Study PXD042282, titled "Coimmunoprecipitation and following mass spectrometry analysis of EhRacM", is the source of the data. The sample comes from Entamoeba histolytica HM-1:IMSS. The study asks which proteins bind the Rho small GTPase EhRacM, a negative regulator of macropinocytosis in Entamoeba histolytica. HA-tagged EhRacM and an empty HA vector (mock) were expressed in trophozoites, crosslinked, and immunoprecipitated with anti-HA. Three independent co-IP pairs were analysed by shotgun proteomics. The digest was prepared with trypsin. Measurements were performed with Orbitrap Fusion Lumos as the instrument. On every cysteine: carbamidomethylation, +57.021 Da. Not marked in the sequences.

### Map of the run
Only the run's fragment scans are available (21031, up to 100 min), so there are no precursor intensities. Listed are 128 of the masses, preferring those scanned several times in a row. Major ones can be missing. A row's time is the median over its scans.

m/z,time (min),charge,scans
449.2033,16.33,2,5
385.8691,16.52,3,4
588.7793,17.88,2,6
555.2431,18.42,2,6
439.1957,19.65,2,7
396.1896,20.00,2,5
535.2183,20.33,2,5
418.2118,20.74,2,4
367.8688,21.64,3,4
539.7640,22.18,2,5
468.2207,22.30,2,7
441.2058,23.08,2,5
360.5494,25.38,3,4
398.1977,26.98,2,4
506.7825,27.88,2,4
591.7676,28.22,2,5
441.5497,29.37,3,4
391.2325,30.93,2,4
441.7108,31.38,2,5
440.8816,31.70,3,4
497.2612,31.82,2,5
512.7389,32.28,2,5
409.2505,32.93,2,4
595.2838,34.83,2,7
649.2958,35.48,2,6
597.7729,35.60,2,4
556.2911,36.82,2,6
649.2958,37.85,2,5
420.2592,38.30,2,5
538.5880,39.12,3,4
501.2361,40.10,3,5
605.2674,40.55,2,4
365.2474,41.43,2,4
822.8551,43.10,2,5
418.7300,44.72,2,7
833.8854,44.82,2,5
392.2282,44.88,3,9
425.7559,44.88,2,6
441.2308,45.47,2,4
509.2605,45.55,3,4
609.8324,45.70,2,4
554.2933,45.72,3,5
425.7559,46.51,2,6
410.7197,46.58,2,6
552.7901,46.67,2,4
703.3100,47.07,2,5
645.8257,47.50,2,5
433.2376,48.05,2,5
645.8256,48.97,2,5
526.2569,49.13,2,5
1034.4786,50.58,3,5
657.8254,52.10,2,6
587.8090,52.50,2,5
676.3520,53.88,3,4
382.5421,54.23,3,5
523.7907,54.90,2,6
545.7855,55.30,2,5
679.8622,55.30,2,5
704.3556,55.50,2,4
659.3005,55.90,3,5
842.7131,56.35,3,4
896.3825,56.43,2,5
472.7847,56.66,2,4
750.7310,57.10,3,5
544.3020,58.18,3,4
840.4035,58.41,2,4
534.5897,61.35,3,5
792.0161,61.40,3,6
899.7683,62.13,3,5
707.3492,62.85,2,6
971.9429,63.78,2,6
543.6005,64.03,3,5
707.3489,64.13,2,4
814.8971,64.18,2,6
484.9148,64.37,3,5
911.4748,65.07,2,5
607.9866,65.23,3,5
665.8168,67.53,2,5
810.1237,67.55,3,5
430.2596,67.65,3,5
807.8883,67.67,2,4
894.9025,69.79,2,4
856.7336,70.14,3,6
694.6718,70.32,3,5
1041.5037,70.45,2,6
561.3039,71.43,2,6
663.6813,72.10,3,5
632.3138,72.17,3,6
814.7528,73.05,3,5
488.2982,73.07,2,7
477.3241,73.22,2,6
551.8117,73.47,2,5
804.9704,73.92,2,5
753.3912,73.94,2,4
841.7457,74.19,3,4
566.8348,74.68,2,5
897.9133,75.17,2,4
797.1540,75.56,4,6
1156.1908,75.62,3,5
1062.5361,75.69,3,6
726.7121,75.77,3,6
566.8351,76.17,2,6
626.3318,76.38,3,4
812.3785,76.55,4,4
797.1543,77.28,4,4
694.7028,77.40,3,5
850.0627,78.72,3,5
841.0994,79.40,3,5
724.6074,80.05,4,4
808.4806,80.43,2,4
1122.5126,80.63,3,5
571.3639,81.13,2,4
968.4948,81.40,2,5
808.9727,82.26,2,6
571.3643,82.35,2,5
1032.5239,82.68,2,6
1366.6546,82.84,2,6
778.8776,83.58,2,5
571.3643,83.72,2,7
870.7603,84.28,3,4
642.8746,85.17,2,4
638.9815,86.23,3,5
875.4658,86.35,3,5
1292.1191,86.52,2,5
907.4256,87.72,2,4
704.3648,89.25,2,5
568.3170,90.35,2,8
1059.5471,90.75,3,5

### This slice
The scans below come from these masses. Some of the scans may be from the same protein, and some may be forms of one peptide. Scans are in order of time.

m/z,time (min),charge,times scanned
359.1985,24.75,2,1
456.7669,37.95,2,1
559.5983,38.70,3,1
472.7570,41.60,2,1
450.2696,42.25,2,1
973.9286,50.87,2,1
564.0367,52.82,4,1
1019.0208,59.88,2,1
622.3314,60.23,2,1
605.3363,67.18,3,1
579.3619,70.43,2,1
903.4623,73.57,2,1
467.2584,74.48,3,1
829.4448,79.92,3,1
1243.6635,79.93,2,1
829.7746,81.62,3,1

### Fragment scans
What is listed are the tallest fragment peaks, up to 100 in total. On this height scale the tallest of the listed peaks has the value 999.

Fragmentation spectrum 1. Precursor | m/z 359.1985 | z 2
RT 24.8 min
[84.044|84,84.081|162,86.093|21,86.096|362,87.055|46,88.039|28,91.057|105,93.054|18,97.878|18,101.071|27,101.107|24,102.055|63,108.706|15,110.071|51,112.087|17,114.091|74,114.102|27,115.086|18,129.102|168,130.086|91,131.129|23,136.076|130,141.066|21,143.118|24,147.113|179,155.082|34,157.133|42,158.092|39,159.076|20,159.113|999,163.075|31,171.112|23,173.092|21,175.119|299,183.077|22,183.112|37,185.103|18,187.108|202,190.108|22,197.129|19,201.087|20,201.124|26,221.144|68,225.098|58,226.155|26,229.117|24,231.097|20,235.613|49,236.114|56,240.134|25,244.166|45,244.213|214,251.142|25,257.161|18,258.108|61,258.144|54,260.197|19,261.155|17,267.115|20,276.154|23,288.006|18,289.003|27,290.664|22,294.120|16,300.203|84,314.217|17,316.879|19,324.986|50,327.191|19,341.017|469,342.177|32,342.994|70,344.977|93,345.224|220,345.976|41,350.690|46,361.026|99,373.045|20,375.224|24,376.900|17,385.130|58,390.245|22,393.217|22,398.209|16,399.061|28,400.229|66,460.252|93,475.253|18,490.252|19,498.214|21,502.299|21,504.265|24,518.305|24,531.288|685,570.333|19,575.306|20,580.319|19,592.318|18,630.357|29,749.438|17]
Assignments: immonium D (88.039); immonium R-NH3 (112.087); y1-NH3 (158.092); a2 (159.113); y1 (175.119); b2 (187.108); b3-H2O (240.134); y2-NH3 (257.161); internal-ADA (258.108); b3 (258.144); y3 (345.224); y4 (460.252); y5 (531.288); y6 (630.357)
Assignment: SVADAVR [0.98]

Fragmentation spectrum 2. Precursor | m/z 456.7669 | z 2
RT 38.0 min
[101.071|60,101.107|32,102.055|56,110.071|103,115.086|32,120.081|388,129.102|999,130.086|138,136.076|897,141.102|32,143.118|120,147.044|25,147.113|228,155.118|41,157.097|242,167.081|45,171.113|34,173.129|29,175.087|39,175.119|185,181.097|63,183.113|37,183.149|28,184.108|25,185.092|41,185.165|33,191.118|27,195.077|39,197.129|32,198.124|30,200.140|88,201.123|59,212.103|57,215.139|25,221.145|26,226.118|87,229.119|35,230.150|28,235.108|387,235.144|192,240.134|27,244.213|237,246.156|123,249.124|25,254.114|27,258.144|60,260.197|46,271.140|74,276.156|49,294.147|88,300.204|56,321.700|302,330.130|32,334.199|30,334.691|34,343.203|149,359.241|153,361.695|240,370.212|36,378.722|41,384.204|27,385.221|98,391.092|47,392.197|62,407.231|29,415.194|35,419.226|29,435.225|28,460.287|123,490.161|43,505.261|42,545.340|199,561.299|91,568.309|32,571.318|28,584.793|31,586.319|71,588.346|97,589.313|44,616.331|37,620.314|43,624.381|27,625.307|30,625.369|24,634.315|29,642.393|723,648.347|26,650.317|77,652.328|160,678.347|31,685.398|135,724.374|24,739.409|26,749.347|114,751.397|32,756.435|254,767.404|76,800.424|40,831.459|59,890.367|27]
Assignments: a2 (129.102); b2 (157.097); y1 (175.119); y4-NH3^2 (221.145); y2 (246.156); b3-NH3 (254.114); b3 (271.140); y6^2 (321.700); y3 (359.241); y7-NH3^2 (370.212); y7^2 (378.722); y5 (545.340); y6-H2O (624.381); y6-NH3 (625.369); y6 (642.393); y7-NH3 (739.409); y7 (756.435)
Assignment: GVNPSVIAR [0.99]

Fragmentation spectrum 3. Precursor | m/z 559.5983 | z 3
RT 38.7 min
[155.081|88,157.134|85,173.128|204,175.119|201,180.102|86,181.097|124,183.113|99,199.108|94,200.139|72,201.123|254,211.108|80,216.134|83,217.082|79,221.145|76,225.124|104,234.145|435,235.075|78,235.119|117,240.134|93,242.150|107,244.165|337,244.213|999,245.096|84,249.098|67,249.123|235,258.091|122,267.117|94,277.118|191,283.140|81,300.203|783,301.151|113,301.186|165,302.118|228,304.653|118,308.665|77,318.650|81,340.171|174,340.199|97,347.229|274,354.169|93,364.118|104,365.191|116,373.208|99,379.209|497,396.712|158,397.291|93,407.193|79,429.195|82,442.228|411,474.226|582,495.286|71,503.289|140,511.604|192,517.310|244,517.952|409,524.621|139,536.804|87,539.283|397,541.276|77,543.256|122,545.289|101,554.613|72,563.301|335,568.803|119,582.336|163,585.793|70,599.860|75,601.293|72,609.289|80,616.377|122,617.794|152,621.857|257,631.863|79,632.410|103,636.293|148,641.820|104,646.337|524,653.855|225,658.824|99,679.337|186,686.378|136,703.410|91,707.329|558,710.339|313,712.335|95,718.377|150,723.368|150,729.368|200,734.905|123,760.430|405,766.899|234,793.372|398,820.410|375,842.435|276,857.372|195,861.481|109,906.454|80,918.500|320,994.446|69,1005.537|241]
Assignments: y2-H2O (216.134); b2-NH3 (225.124); y2 (234.145); b2 (242.150); b5^2 (318.650); y3 (347.229); b6^2 (354.169); internal-M[+15.9949]SE (364.118); b3 (379.209); y7^2 (429.195); y5-H2O (545.289); y5 (563.301); b5 (636.293); y6-CH4SO (646.337); a6 (679.337); b6 (707.329); y6 (710.339); y7-CH4SO (793.372); b7 (820.410); y7 (857.372); y8-CH4SO (906.454)
Assignment: LQHPCALM[+15.9949]M[+15.9949]SELSK [0.99]
Likely also present: LSGTGSVGATIR, charge 2, m/z 559.81; its peaks: y1 (175.119); b2 (201.123); y5 (517.310); y6 (616.377); y7 (703.410); y8 (760.430); y9 (861.481); y10 (918.500); y11 (1005.537)

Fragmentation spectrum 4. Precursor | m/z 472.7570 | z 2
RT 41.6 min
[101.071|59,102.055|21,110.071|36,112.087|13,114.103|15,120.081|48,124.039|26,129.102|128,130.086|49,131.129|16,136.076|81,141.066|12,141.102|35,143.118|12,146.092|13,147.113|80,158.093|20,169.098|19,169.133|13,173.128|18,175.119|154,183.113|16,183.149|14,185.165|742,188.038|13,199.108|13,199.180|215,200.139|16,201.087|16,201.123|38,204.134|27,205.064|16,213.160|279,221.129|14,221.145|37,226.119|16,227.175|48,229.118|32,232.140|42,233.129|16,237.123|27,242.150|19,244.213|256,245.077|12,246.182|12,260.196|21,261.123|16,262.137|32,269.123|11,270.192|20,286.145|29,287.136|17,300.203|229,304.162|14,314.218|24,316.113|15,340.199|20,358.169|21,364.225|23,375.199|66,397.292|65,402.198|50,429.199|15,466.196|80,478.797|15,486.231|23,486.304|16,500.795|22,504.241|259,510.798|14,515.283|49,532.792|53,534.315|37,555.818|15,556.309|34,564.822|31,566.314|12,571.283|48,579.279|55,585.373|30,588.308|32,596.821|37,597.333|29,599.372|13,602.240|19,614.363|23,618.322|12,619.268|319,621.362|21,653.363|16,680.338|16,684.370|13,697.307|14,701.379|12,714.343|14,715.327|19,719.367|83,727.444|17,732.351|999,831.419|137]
Assignments: immonium E (102.055); immonium R-NH3 (112.087); y1-NH3 (158.093); y1 (175.119); a2 (185.165); internal-EA (201.087); internal-LD-CO (201.123); b2 (213.160); internal-LD (229.118); internal-DE (245.077); y2-NH3 (287.136); y2 (304.162); internal-DEA (316.113); y3-NH3 (358.169); y3 (375.199); internal-LDEA (429.199); y4-H2O (486.231); y4 (504.241); y5-NH3 (602.240); y5 (619.268); y6-H2O (714.343); y6-NH3 (715.327); y6 (732.351); y7 (831.419)
Assignment: LVLDEAER [0.99]

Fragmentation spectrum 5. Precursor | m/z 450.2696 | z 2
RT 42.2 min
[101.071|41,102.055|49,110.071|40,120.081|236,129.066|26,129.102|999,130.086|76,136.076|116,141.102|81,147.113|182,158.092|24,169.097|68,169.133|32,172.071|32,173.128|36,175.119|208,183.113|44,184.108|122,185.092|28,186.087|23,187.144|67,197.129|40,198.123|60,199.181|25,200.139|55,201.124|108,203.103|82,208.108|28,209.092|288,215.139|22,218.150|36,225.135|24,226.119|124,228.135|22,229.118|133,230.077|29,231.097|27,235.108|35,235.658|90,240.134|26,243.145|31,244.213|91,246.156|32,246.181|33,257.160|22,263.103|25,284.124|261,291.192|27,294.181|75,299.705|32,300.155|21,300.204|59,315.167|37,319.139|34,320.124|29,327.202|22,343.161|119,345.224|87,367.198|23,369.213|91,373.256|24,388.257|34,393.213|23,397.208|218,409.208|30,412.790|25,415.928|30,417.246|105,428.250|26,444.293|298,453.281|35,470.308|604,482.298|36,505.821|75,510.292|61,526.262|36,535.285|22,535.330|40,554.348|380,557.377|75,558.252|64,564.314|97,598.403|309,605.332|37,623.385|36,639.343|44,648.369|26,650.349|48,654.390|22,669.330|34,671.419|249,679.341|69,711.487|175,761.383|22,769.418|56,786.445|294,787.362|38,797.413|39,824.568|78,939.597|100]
Assignments: y1-NH3 (158.092); y1 (175.119); a2 (201.124); b2 (229.118); y2 (246.156); a3 (315.167); b3 (343.161); y3 (345.224); y4 (444.293); y5 (557.377); y6 (671.419); y7-NH3 (769.418); y7 (786.445)
Assignment: IDNIVVAR [0.99]
Likely also present: NKPADLIKPVVR, charge 3, m/z 450.61; its peaks: b2 (243.145); y3 (373.256); y4 (470.308); b5 (526.262); y5 (598.403); b6 (639.343); y6 (711.487); y7 (824.568); y8 (939.597)

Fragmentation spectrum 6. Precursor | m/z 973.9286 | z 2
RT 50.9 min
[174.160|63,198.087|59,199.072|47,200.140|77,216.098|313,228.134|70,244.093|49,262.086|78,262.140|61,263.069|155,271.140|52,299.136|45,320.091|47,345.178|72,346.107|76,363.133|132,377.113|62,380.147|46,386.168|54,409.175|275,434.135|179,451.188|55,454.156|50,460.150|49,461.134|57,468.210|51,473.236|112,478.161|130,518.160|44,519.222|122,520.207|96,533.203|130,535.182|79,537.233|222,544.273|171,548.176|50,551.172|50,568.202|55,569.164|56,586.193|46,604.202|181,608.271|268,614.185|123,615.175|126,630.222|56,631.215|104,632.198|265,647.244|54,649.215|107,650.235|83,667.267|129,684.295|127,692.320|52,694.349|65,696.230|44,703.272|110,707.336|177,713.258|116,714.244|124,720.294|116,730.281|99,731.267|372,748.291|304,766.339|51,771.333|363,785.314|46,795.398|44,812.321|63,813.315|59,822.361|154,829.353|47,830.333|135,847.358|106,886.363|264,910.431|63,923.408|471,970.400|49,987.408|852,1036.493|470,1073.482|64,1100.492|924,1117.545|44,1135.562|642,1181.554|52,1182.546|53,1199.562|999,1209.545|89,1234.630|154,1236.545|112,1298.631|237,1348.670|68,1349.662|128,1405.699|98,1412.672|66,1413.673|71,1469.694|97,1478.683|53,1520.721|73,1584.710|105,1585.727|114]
Assignments: b2-H2O (198.087); b2-NH3 (199.072); b2 (216.098); internal-NM[+15.9949] (262.086); y2 (262.140); internal-M[+15.9949]D (263.069); internal-GNV (271.140); b3-CH4SO (299.136); internal-M[+15.9949]DG (320.091); y3-CH4SO (345.178); b3-NH3 (346.107); b3 (363.133); internal-NM[+15.9949]D (377.113); internal-TDY (380.147); internal-DGNV (386.168); y3 (409.175); internal-NM[+15.9949]DG (434.135); b4-H2O (460.150); b4-NH3 (461.134); y4-CH4SO (473.236); b4 (478.161); b5-NH3 (518.160); y4-H2O (519.222); y4-NH3 (520.207); b5 (535.182); y4 (537.233); y5-CH4SO (544.273); y5 (608.271); b6-H2O (631.215); b6-NH3 (632.198); b7-CH4SO (684.295); y6-CH4SO (707.336); a7 (720.294); b7-H2O (730.281); b7-NH3 (731.267); b7 (748.291); y6 (771.333); y7-CH4SO (822.361); b8-H2O (829.353); b8-NH3 (830.333); b8 (847.358); y7 (886.363); y16^2 (923.408); y8 (987.408); y9-CH4SO (1036.493); y9 (1100.492); y10-CH4SO (1135.562); y10-H2O (1181.554); y10 (1199.562); y11-CH4SO (1234.630); y11 (1298.631); y12-CH4SO (1348.670); y13-CH4SO (1405.699); y12 (1412.672); y12 isotope (1413.673); y13 (1469.694); y14-CH4SO (1520.721); y14 (1584.710)
Assignment: TNM[+15.9949]DGNVVITDYAQM[+15.9949]DK [0.99]

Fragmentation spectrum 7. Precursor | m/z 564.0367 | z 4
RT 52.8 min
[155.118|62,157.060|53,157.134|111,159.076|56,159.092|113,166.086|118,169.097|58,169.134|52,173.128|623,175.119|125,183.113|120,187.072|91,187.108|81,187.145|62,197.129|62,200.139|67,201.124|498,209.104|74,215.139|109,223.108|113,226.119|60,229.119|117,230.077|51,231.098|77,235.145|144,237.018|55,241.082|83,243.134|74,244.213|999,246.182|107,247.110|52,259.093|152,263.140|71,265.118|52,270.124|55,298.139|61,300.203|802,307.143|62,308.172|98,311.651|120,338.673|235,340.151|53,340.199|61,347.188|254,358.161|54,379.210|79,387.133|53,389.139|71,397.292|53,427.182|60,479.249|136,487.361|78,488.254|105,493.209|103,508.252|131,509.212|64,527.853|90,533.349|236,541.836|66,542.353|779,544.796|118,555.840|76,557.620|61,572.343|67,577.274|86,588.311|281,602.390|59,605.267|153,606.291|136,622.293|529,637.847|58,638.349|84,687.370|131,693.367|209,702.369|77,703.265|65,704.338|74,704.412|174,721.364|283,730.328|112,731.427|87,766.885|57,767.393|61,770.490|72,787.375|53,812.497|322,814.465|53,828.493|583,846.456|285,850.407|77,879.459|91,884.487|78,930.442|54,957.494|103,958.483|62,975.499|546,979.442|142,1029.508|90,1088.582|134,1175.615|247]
Assignments: y2 (246.182); b3 (308.172); b6^2 (311.651); internal-VEE-H2O (340.151); internal-VEE (358.161); b4 (379.210); y8-H2O^2 (479.249); y4 (487.361); y8^2 (488.254); b5 (508.252); y9^2 (544.796); y10^2 (588.311); y5 (602.390); b6-NH3 (605.267); b6 (622.293); y11^2 (637.847); y11^2 isotope (638.349); y12-H2O^2 (693.367); y12^2 (702.369); b13^2 (704.338); b7 (721.364); y6 (731.427); y13^2 (766.885); y13^2 isotope (767.393); y7 (846.456); b8 (850.407); y8-H2O (957.494); y8 (975.499); b9 (979.442); y9 (1088.582); y10 (1175.615)
Assignment: LGHAENVEEVSIEDEDKIVK [0.99]

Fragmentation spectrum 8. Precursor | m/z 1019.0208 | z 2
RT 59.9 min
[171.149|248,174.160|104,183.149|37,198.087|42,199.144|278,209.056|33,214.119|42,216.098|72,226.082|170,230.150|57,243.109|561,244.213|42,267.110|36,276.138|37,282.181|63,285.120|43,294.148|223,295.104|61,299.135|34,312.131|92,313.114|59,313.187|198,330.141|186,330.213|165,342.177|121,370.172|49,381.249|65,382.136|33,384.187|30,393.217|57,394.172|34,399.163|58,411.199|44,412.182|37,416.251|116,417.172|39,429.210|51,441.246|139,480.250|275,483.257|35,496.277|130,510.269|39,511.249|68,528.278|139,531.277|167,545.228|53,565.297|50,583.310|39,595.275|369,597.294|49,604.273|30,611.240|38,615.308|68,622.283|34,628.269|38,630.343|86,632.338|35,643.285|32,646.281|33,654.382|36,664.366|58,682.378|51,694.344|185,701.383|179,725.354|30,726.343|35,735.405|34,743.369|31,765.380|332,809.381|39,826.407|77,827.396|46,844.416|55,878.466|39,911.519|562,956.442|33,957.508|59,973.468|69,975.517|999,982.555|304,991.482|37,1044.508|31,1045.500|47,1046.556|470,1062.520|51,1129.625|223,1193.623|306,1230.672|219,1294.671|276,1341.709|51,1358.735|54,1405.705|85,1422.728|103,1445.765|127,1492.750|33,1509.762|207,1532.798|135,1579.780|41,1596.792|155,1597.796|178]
Assignments: a2 (171.149); internal-QS-H2O (198.087); b2 (199.144); internal-VN (214.119); internal-QS (216.098); y2-CH4SO (230.150); internal-NQ (243.109); y2-H2O (276.138); internal-API (282.181); y2 (294.148); internal-NQS-H2O (312.131); b3 (313.187); internal-NQS (330.141); internal-VNQ (342.177); internal-PIAV (381.249); y3 (393.217); y4-CH4SO (416.251); internal-NQSS (417.172); internal-VNQS (429.210); b4 (441.246); y4 (480.250); internal-PIAVD (496.277); b5-H2O (510.269); b5-NH3 (511.249); b5 (528.278); y5-CH4SO (531.277); internal-PIAVDS (583.310); y5 (595.275); b6-H2O (597.294); b6 (615.308); y6-CH4SO (630.343); y6 (694.344); y7-CH4SO (701.383); b7-H2O (725.354); b7-NH3 (726.343); b7 (743.369); y7 (765.380); b8-H2O (826.407); b8-NH3 (827.396); b8 (844.416); y8 (878.466); y9-CH4SO (911.519); y9-H2O (957.508); b9-H2O (973.468); y9 (975.517); y10-CH4SO (982.555); b9 (991.482); b10-H2O (1044.508); b10-NH3 (1045.500); y10 (1046.556); b10 (1062.520); y11-CH4SO (1129.625); y11 (1193.623); y12-CH4SO (1230.672); y12 (1294.671); y13-CH4SO (1358.735); y13-NH3 (1405.705); y13 (1422.728); y14-CH4SO (1445.765); y14 (1509.762); y15-CH4SO (1532.798); y15-NH3 (1579.780); y15 (1596.792); y15 isotope (1597.796)
Assignment: VVNQSSQTFAPIAVDSVM[+15.9949]K [0.99]

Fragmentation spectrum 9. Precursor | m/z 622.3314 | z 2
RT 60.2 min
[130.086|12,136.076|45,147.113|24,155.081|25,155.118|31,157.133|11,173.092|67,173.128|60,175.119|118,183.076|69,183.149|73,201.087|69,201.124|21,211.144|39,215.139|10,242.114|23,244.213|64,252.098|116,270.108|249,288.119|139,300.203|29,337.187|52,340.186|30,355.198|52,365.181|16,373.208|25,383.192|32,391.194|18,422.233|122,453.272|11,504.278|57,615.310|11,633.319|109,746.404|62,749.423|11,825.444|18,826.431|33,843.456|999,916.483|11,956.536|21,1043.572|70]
Assignments: a2 (173.092); internal-SI-CO (173.128); y1 (175.119); b2-H2O (183.076); internal-IP-CO (183.149); b2 (201.087); internal-SI (201.124); internal-IP (211.144); internal-LT (215.139); b3-H2O (270.108); b3 (288.119); internal-PIE (340.186); b4-H2O (383.192); y3 (391.194); y7^2 (422.233); internal-IPIE (453.272); y4 (504.278); y5-H2O (615.310); y5 (633.319); y6 (746.404); y7-H2O (825.444); y7-NH3 (826.431); y7 (843.456); y8 (956.536); y9 (1043.572)
Assignment: EASIPIELTDR [0.99]

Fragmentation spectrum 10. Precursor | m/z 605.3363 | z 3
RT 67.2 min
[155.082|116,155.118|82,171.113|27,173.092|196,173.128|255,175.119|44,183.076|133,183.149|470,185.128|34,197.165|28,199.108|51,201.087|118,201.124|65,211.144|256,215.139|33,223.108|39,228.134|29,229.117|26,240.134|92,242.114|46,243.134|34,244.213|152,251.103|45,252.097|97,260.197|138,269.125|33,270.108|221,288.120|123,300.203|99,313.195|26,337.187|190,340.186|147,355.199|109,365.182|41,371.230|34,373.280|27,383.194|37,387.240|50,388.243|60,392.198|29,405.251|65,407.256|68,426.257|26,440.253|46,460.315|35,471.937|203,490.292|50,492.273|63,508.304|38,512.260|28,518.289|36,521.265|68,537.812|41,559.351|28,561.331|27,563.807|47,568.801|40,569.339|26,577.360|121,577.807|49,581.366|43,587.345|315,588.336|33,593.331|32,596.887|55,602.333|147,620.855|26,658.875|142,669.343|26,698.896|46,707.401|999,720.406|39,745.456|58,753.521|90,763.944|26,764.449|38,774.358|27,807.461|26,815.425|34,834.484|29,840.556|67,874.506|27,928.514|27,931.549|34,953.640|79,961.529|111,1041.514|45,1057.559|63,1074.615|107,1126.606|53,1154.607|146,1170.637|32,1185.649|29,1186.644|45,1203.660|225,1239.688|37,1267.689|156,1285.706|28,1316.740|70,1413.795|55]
Relative to scan 9, this peptide measures about 570.34 Da heavier. Recurring here: scan 9's b2 and b3. Shifted by that mass: scan 9's y1 to 745.456 (y6 here), y3 to 961.529 (y8 here), y4 to 1074.615 (y9 here), y5 to 1203.660 (y10 here), y6 to 1316.740 (y11 here).
Assignments: a2 (173.092); b2-H2O (183.076); b2 (201.087); y2 (260.197); b3-H2O (270.108); b3 (288.120); internal-PIE (340.186); y3 (373.280); b4-H2O (383.194); y4 (460.315); y9^2 (537.812); b6-H2O (593.331); y10^2 (602.333); y11^2 (658.875); internal-PIELTD (669.343); y12^2 (707.401); y6 (745.456); y13^2 (763.944); y13^2 isotope (764.449); y14^2 (807.461); y8 (961.529); y9 (1074.615); y10-H2O (1185.649); y10 (1203.660); y11 (1316.740); y12 (1413.795)
Assignment: EASIPIELTDRESLLK [0.99]
Likely also present: EKLSPVLAILK, charge 2, m/z 605.89; its peaks: b3 (371.230); y7 (753.521); y8 (840.556); y9 (953.640)

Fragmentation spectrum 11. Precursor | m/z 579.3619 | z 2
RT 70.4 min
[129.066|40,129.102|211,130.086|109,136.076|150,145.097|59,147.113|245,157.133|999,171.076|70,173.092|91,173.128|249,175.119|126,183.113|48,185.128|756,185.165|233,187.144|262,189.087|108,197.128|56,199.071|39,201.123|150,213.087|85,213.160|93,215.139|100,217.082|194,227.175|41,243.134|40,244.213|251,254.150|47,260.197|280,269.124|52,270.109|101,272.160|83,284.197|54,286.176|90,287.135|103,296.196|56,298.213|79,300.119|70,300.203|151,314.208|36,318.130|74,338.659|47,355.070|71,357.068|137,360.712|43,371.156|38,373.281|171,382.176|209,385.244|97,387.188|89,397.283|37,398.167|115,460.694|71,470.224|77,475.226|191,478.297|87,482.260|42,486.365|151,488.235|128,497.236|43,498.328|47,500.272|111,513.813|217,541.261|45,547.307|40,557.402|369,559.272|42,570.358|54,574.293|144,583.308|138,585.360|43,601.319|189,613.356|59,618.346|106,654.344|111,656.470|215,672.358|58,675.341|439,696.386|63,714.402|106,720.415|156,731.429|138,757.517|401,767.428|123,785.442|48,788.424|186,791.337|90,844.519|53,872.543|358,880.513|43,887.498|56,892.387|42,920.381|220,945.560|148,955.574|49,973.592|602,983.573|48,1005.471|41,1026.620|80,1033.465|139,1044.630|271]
Assignments: y1-H2O (129.102); y1-NH3 (130.086); internal-AT-CO (145.097); y1 (147.113); a2 (157.133); internal-AT (173.092); internal-TV-CO (173.128); internal-TV-H2O (183.113); b2 (185.128); internal-TD-CO (189.087); internal-TD-H2O (199.071); internal-TV (201.123); internal-TD (217.082); internal-LI (227.175); internal-TVA-H2O (254.150); y2 (260.197); internal-TVA (272.160); internal-VAL (284.197); b3 (286.176); internal-ALI (298.213); internal-TDT-H2O (300.119); internal-TDT (318.130); y3 (373.281); internal-TVAL (385.244); internal-DTVA (387.188); internal-VALI (397.283); y9-H2O^2 (478.297); y4 (486.365); y10-H2O^2 (513.813); y5 (557.402); parent-H2O^2 (570.358); b6-H2O (583.308); b6 (601.319); b7-H2O (654.344); y6 (656.470); b7 (672.358); y7 (757.517); b8-H2O (767.428); b8 (785.442); y8 (872.543); b9-H2O (880.513); y9-H2O (955.574); y9 (973.592); y10-H2O (1026.620); y10 (1044.630)
Assignment: LATDTVALILK [0.99]

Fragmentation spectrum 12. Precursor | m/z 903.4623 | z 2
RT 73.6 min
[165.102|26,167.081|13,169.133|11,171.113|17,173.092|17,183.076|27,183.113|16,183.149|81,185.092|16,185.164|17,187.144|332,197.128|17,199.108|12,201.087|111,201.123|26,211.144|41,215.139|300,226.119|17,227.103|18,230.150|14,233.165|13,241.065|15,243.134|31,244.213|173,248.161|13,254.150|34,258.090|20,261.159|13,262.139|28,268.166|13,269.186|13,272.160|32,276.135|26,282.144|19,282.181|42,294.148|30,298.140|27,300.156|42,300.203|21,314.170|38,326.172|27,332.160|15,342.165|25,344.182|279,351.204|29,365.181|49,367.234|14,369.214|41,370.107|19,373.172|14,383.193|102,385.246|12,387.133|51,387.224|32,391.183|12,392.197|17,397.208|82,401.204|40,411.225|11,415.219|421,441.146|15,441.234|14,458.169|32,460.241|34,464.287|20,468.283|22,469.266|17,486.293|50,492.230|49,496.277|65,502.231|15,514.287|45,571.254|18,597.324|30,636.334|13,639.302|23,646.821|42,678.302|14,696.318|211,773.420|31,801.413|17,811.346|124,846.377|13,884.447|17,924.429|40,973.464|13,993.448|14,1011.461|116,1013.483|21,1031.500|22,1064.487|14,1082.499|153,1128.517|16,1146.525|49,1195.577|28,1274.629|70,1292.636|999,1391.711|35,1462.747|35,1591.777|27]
Assignments: internal-AV (171.113); internal-EA-CO (173.092); internal-EA-H2O (183.076); internal-SI-H2O (183.113); internal-PI-CO (183.149); a2 (187.144); b2-H2O (197.128); internal-EA (201.087); internal-SI (201.123); internal-PI (211.144); b2 (215.139); internal-IE (243.134); internal-IAS-H2O (254.150); y2 (262.139); internal-AVP (268.166); internal-IAS (272.160); internal-EAV-H2O (282.144); internal-PIA (282.181); internal-EAV (300.156); internal-IEA (314.170); b3-H2O (326.172); b3 (344.182); internal-PIAS (369.214); y3-H2O (373.172); internal-IASI (385.246); a4 (387.224); y3 (391.183); b4-H2O (397.208); b4 (415.219); a5 (486.293); y4 (492.230); b5-H2O (496.277); b5 (514.287); internal-PIASID (597.324); y5 (639.302); y12^2 (646.821); y6-H2O (678.302); y6 (696.318); y7 (811.346); y8 (924.429); y9-H2O (993.448); y9 (1011.461); y10-H2O (1064.487); y10 (1082.499); y11 (1195.577); y12-H2O (1274.629); y12 (1292.636); y13 (1391.711); y14 (1462.747); y15 (1591.777)
Assignment: TIEAVPIASIDGFTEDK [0.99]

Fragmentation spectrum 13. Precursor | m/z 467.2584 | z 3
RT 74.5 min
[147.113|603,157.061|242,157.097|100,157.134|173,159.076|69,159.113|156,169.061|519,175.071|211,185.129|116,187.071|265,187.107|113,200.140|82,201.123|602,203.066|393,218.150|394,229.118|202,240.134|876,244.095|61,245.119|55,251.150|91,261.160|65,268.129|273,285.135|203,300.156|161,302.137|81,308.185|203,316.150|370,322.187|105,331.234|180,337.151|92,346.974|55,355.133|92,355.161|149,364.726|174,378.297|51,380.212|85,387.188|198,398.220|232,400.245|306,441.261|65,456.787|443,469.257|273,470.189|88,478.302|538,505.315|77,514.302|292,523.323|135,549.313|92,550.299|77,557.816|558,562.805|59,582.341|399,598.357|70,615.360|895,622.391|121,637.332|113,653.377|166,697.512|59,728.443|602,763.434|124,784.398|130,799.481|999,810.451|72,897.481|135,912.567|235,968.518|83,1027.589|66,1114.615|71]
Assignments: y1 (147.113); internal-GV (157.097); internal-LA-CO (157.134); a2 (159.076); internal-VS-CO (159.113); b2-H2O (169.061); internal-SD-CO (175.071); internal-LA (185.129); b2 (187.071); internal-VS (187.107); y2-H2O (200.140); y2-NH3 (201.123); internal-SD (203.066); y2 (218.150); internal-DL (229.118); internal-LH (251.150); internal-FL (261.160); b3-H2O (268.129); internal-HF (285.135); internal-DLA (300.156); internal-VSD (302.137); y5^2 (308.185); internal-SDL (316.150); internal-ALH (322.187); y3 (331.234); b4-H2O (355.161); y6^2 (364.726); internal-SDLA (387.188); internal-LHF (398.220); y7^2 (400.245); y8^2 (456.787); internal-ALHF (469.257); b5-H2O (470.189); y4 (478.302); y9^2 (514.302); y10^2 (557.816); y5 (615.360); y6 (728.443); y7 (799.481); y8 (912.567); y9 (1027.589); y10 (1114.615)
Assignment: EGVSDLALHFLAK [0.99]

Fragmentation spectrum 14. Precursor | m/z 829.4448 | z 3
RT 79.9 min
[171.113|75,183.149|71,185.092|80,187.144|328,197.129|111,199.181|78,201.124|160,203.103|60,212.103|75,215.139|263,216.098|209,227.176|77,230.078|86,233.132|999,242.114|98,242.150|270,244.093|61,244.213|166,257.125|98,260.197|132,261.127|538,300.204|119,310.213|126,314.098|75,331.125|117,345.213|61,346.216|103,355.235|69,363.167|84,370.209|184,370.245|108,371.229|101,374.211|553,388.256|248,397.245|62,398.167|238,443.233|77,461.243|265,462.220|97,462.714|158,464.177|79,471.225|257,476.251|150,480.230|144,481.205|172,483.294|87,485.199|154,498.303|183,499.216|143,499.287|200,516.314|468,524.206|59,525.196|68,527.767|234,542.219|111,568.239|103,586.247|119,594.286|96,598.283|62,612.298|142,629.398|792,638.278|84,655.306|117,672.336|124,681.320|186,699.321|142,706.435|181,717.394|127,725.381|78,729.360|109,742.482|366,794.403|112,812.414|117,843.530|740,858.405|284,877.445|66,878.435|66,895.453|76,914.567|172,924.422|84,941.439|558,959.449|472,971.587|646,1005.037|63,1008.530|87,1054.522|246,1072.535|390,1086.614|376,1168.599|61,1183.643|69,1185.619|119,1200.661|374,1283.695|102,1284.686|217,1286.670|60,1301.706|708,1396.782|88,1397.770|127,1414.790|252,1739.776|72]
Assignments: internal-SP (185.092); internal-TI-CO (187.144); b2-CH4SO (197.129); internal-II-CO (199.181); internal-IS (201.124); internal-PN (212.103); internal-TI (215.139); internal-TN (216.098); internal-II (227.176); internal-ND (230.078); a2 (233.132); internal-IQ (242.150); internal-DGA (244.093); internal-QQ (257.125); y2 (260.197); b2 (261.127); b3-CH4SO (310.213); internal-TND (331.125); a3 (346.216); internal-IIQ (355.235); internal-IQQ (370.209); y3-H2O (370.245); y3-NH3 (371.229); b3 (374.211); y3 (388.256); b4-CH4SO (397.245); internal-PNGE (398.167); b4-H2O (443.233); b4 (461.243); internal-IIQQ (483.294); y4-H2O (498.303); internal-PNGET (499.216); y4-NH3 (499.287); y4 (516.314); internal-PNGETI (612.298); y5 (629.398); b6-NH3 (655.306); b6 (672.336); b7 (729.360); y6 (742.482); b8-CH4SO (794.403); y7 (843.530); b8 (858.405); b9-CH4SO (895.453); y8 (914.567); b9-H2O (941.439); b9 (959.449); y9 (971.587); y19-NH3^2 (1005.037); b10-CH4SO (1008.530); b10-H2O (1054.522); b10 (1072.535); y10 (1086.614); b11-NH3 (1168.599); y11-NH3 (1183.643); b11 (1185.619); y11 (1200.661); y12-H2O (1283.695); y12-NH3 (1284.686); b12 (1286.670); y12 (1301.706); y13-H2O (1396.782); y13-NH3 (1397.770); y13 (1414.790)
Assignment: M[+15.9949]IISPNGETIITNDGATIIQQLK [0.99]

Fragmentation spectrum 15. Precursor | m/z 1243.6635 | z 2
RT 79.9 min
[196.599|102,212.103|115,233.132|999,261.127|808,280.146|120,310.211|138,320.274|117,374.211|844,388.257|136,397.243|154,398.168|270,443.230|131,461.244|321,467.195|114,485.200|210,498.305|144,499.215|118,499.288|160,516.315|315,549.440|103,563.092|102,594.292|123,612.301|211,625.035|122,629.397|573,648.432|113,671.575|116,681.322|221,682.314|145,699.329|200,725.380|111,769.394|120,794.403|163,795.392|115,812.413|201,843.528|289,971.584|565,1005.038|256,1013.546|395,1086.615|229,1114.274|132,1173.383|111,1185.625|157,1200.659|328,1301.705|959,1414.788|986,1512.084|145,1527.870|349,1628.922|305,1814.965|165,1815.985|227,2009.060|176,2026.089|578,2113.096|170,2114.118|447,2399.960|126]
The same neutral mass as scan 14, in a different charge state and at about the same time. The peaks in common include that scan's y4, y5, y7, y9, y10, y11, y12 and y13.
Assignments: internal-PN (212.103); a2 (233.132); b2 (261.127); b3-CH4SO (310.211); b3 (374.211); y3 (388.257); b4-CH4SO (397.243); internal-PNGE (398.168); b4-H2O (443.230); b4 (461.244); y4-H2O (498.305); internal-PNGET (499.215); y4-NH3 (499.288); y4 (516.315); internal-PNGETI (612.301); y5 (629.397); b8-CH4SO (794.403); y7 (843.528); y9 (971.584); y19-NH3^2 (1005.038); y19^2 (1013.546); y10 (1086.615); b11 (1185.625); y11 (1200.659); y12 (1301.705); y13 (1414.788); y14 (1527.870); y15 (1628.922); y17 (1814.965); y19-NH3 (2009.060); y19 (2026.089); y20 (2113.096)
Assignment: M[+15.9949]IISPNGETIITNDGATIIQQLK [0.99]

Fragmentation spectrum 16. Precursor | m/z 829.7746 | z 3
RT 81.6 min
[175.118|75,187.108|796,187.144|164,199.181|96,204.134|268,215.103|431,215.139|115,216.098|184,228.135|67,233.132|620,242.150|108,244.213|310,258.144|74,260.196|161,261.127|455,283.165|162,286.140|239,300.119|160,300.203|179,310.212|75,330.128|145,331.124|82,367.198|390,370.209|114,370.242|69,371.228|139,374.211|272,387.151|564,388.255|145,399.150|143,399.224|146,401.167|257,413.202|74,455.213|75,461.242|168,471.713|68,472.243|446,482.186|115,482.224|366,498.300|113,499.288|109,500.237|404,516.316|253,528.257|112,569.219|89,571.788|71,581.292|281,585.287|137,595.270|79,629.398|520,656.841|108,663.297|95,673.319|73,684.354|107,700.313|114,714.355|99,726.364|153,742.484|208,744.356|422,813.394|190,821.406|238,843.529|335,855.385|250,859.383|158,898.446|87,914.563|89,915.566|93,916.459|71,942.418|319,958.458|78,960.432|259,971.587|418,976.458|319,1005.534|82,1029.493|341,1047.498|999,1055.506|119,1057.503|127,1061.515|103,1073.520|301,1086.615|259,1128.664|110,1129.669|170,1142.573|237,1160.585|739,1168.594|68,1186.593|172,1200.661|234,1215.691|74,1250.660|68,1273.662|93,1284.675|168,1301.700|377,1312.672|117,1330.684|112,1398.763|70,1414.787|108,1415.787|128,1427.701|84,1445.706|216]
Relative to scan 14, the neutral mass is about 0.99 Da heavier. Recurring here: scan 14's y6, y7, y8, y9, y10, y11, y12 and y13. Shifted by that mass: scan 14's b6 to 673.319, b8 to 859.383, b9 to 960.432, b10 to 1073.520, b11 to 1186.593.
Assignments: a2 (233.132); y2 (260.196); b2 (261.127); internal-SPN[+0.9840] (300.119); b3-CH4SO (310.212); internal-TND (331.124); internal-IQQ (370.209); y3-H2O (370.242); y3-NH3 (371.228); b3 (374.211); y3 (388.255); internal-PN[+0.9840]GE (399.150); internal-ISPN[+0.9840] (413.202); b4 (461.242); y4-H2O (498.300); y4-NH3 (499.288); y4 (516.316); y5 (629.398); b6 (673.319); y6 (742.484); y7 (843.529); b8 (859.383); y8 (914.563); y8 isotope (915.566); b9-H2O (942.418); b9 (960.432); y9 (971.587); y19-NH3^2 (1005.534); b10-H2O (1055.506); b10 (1073.520); y10 (1086.615); b11-H2O (1168.594); b11 (1186.593); y11 (1200.661); y12-NH3 (1284.675); y12 (1301.700); y13 (1414.787); y13 isotope (1415.787)
Assignment: M[+15.9949]IISPN[+0.9840]GETIITNDGATIIQQLK [0.95]

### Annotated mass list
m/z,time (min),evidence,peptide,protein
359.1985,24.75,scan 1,SVADAVR,T-complex protein 1 subunit delta (C4M419)
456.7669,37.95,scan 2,GVNPSVIAR,T-complex protein 1 subunit delta (C4M419)
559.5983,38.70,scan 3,LQHPCALM[+15.9949]M[+15.9949]SELSK,T-complex protein 1 subunit delta (C4M419)
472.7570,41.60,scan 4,LVLDEAER,T-complex protein 1 subunit delta (C4M419)
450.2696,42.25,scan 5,IDNIVVAR,T-complex protein 1 subunit delta (C4M419)
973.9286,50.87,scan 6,TNM[+15.9949]DGNVVITDYAQM[+15.9949]DK,T-complex protein 1 subunit delta (C4M419)
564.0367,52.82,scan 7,LGHAENVEEVSIEDEDKIVK,T-complex protein 1 subunit delta (C4M419)
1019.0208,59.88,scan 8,VVNQSSQTFAPIAVDSVM[+15.9949]K,T-complex protein 1 subunit delta (C4M419)
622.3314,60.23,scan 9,EASIPIELTDR,T-complex protein 1 subunit delta (C4M419)
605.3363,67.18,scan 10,EASIPIELTDRESLLK,T-complex protein 1 subunit delta (C4M419)
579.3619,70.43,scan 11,LATDTVALILK,T-complex protein 1 subunit delta (C4M419)
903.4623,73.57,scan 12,TIEAVPIASIDGFTEDK,T-complex protein 1 subunit delta (C4M419)
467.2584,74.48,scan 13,EGVSDLALHFLAK,T-complex protein 1 subunit delta (C4M419)
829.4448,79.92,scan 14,M[+15.9949]IISPNGETIITNDGATIIQQLK,T-complex protein 1 subunit delta (C4M419)
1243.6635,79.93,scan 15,M[+15.9949]IISPNGETIITNDGATIIQQLK,T-complex protein 1 subunit delta (C4M419)
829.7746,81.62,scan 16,M[+15.9949]IISPN[+0.9840]GETIITNDGATIIQQLK,T-complex protein 1 subunit delta (C4M419)

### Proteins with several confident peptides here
- Scans 1, 2, 3, 4, 5, 6, 7, 8, 9, 10, 11, 12, 13, 14, 15 and 16: 14 peptides of T-complex protein 1 subunit delta (EHI_114120, C4M419). These scans cover residues 35-41, 52-88, 119-127, 142-157, 167-185, 252-268, 301-313, 333-369, 390-397 and 520-538 of its 538 residues.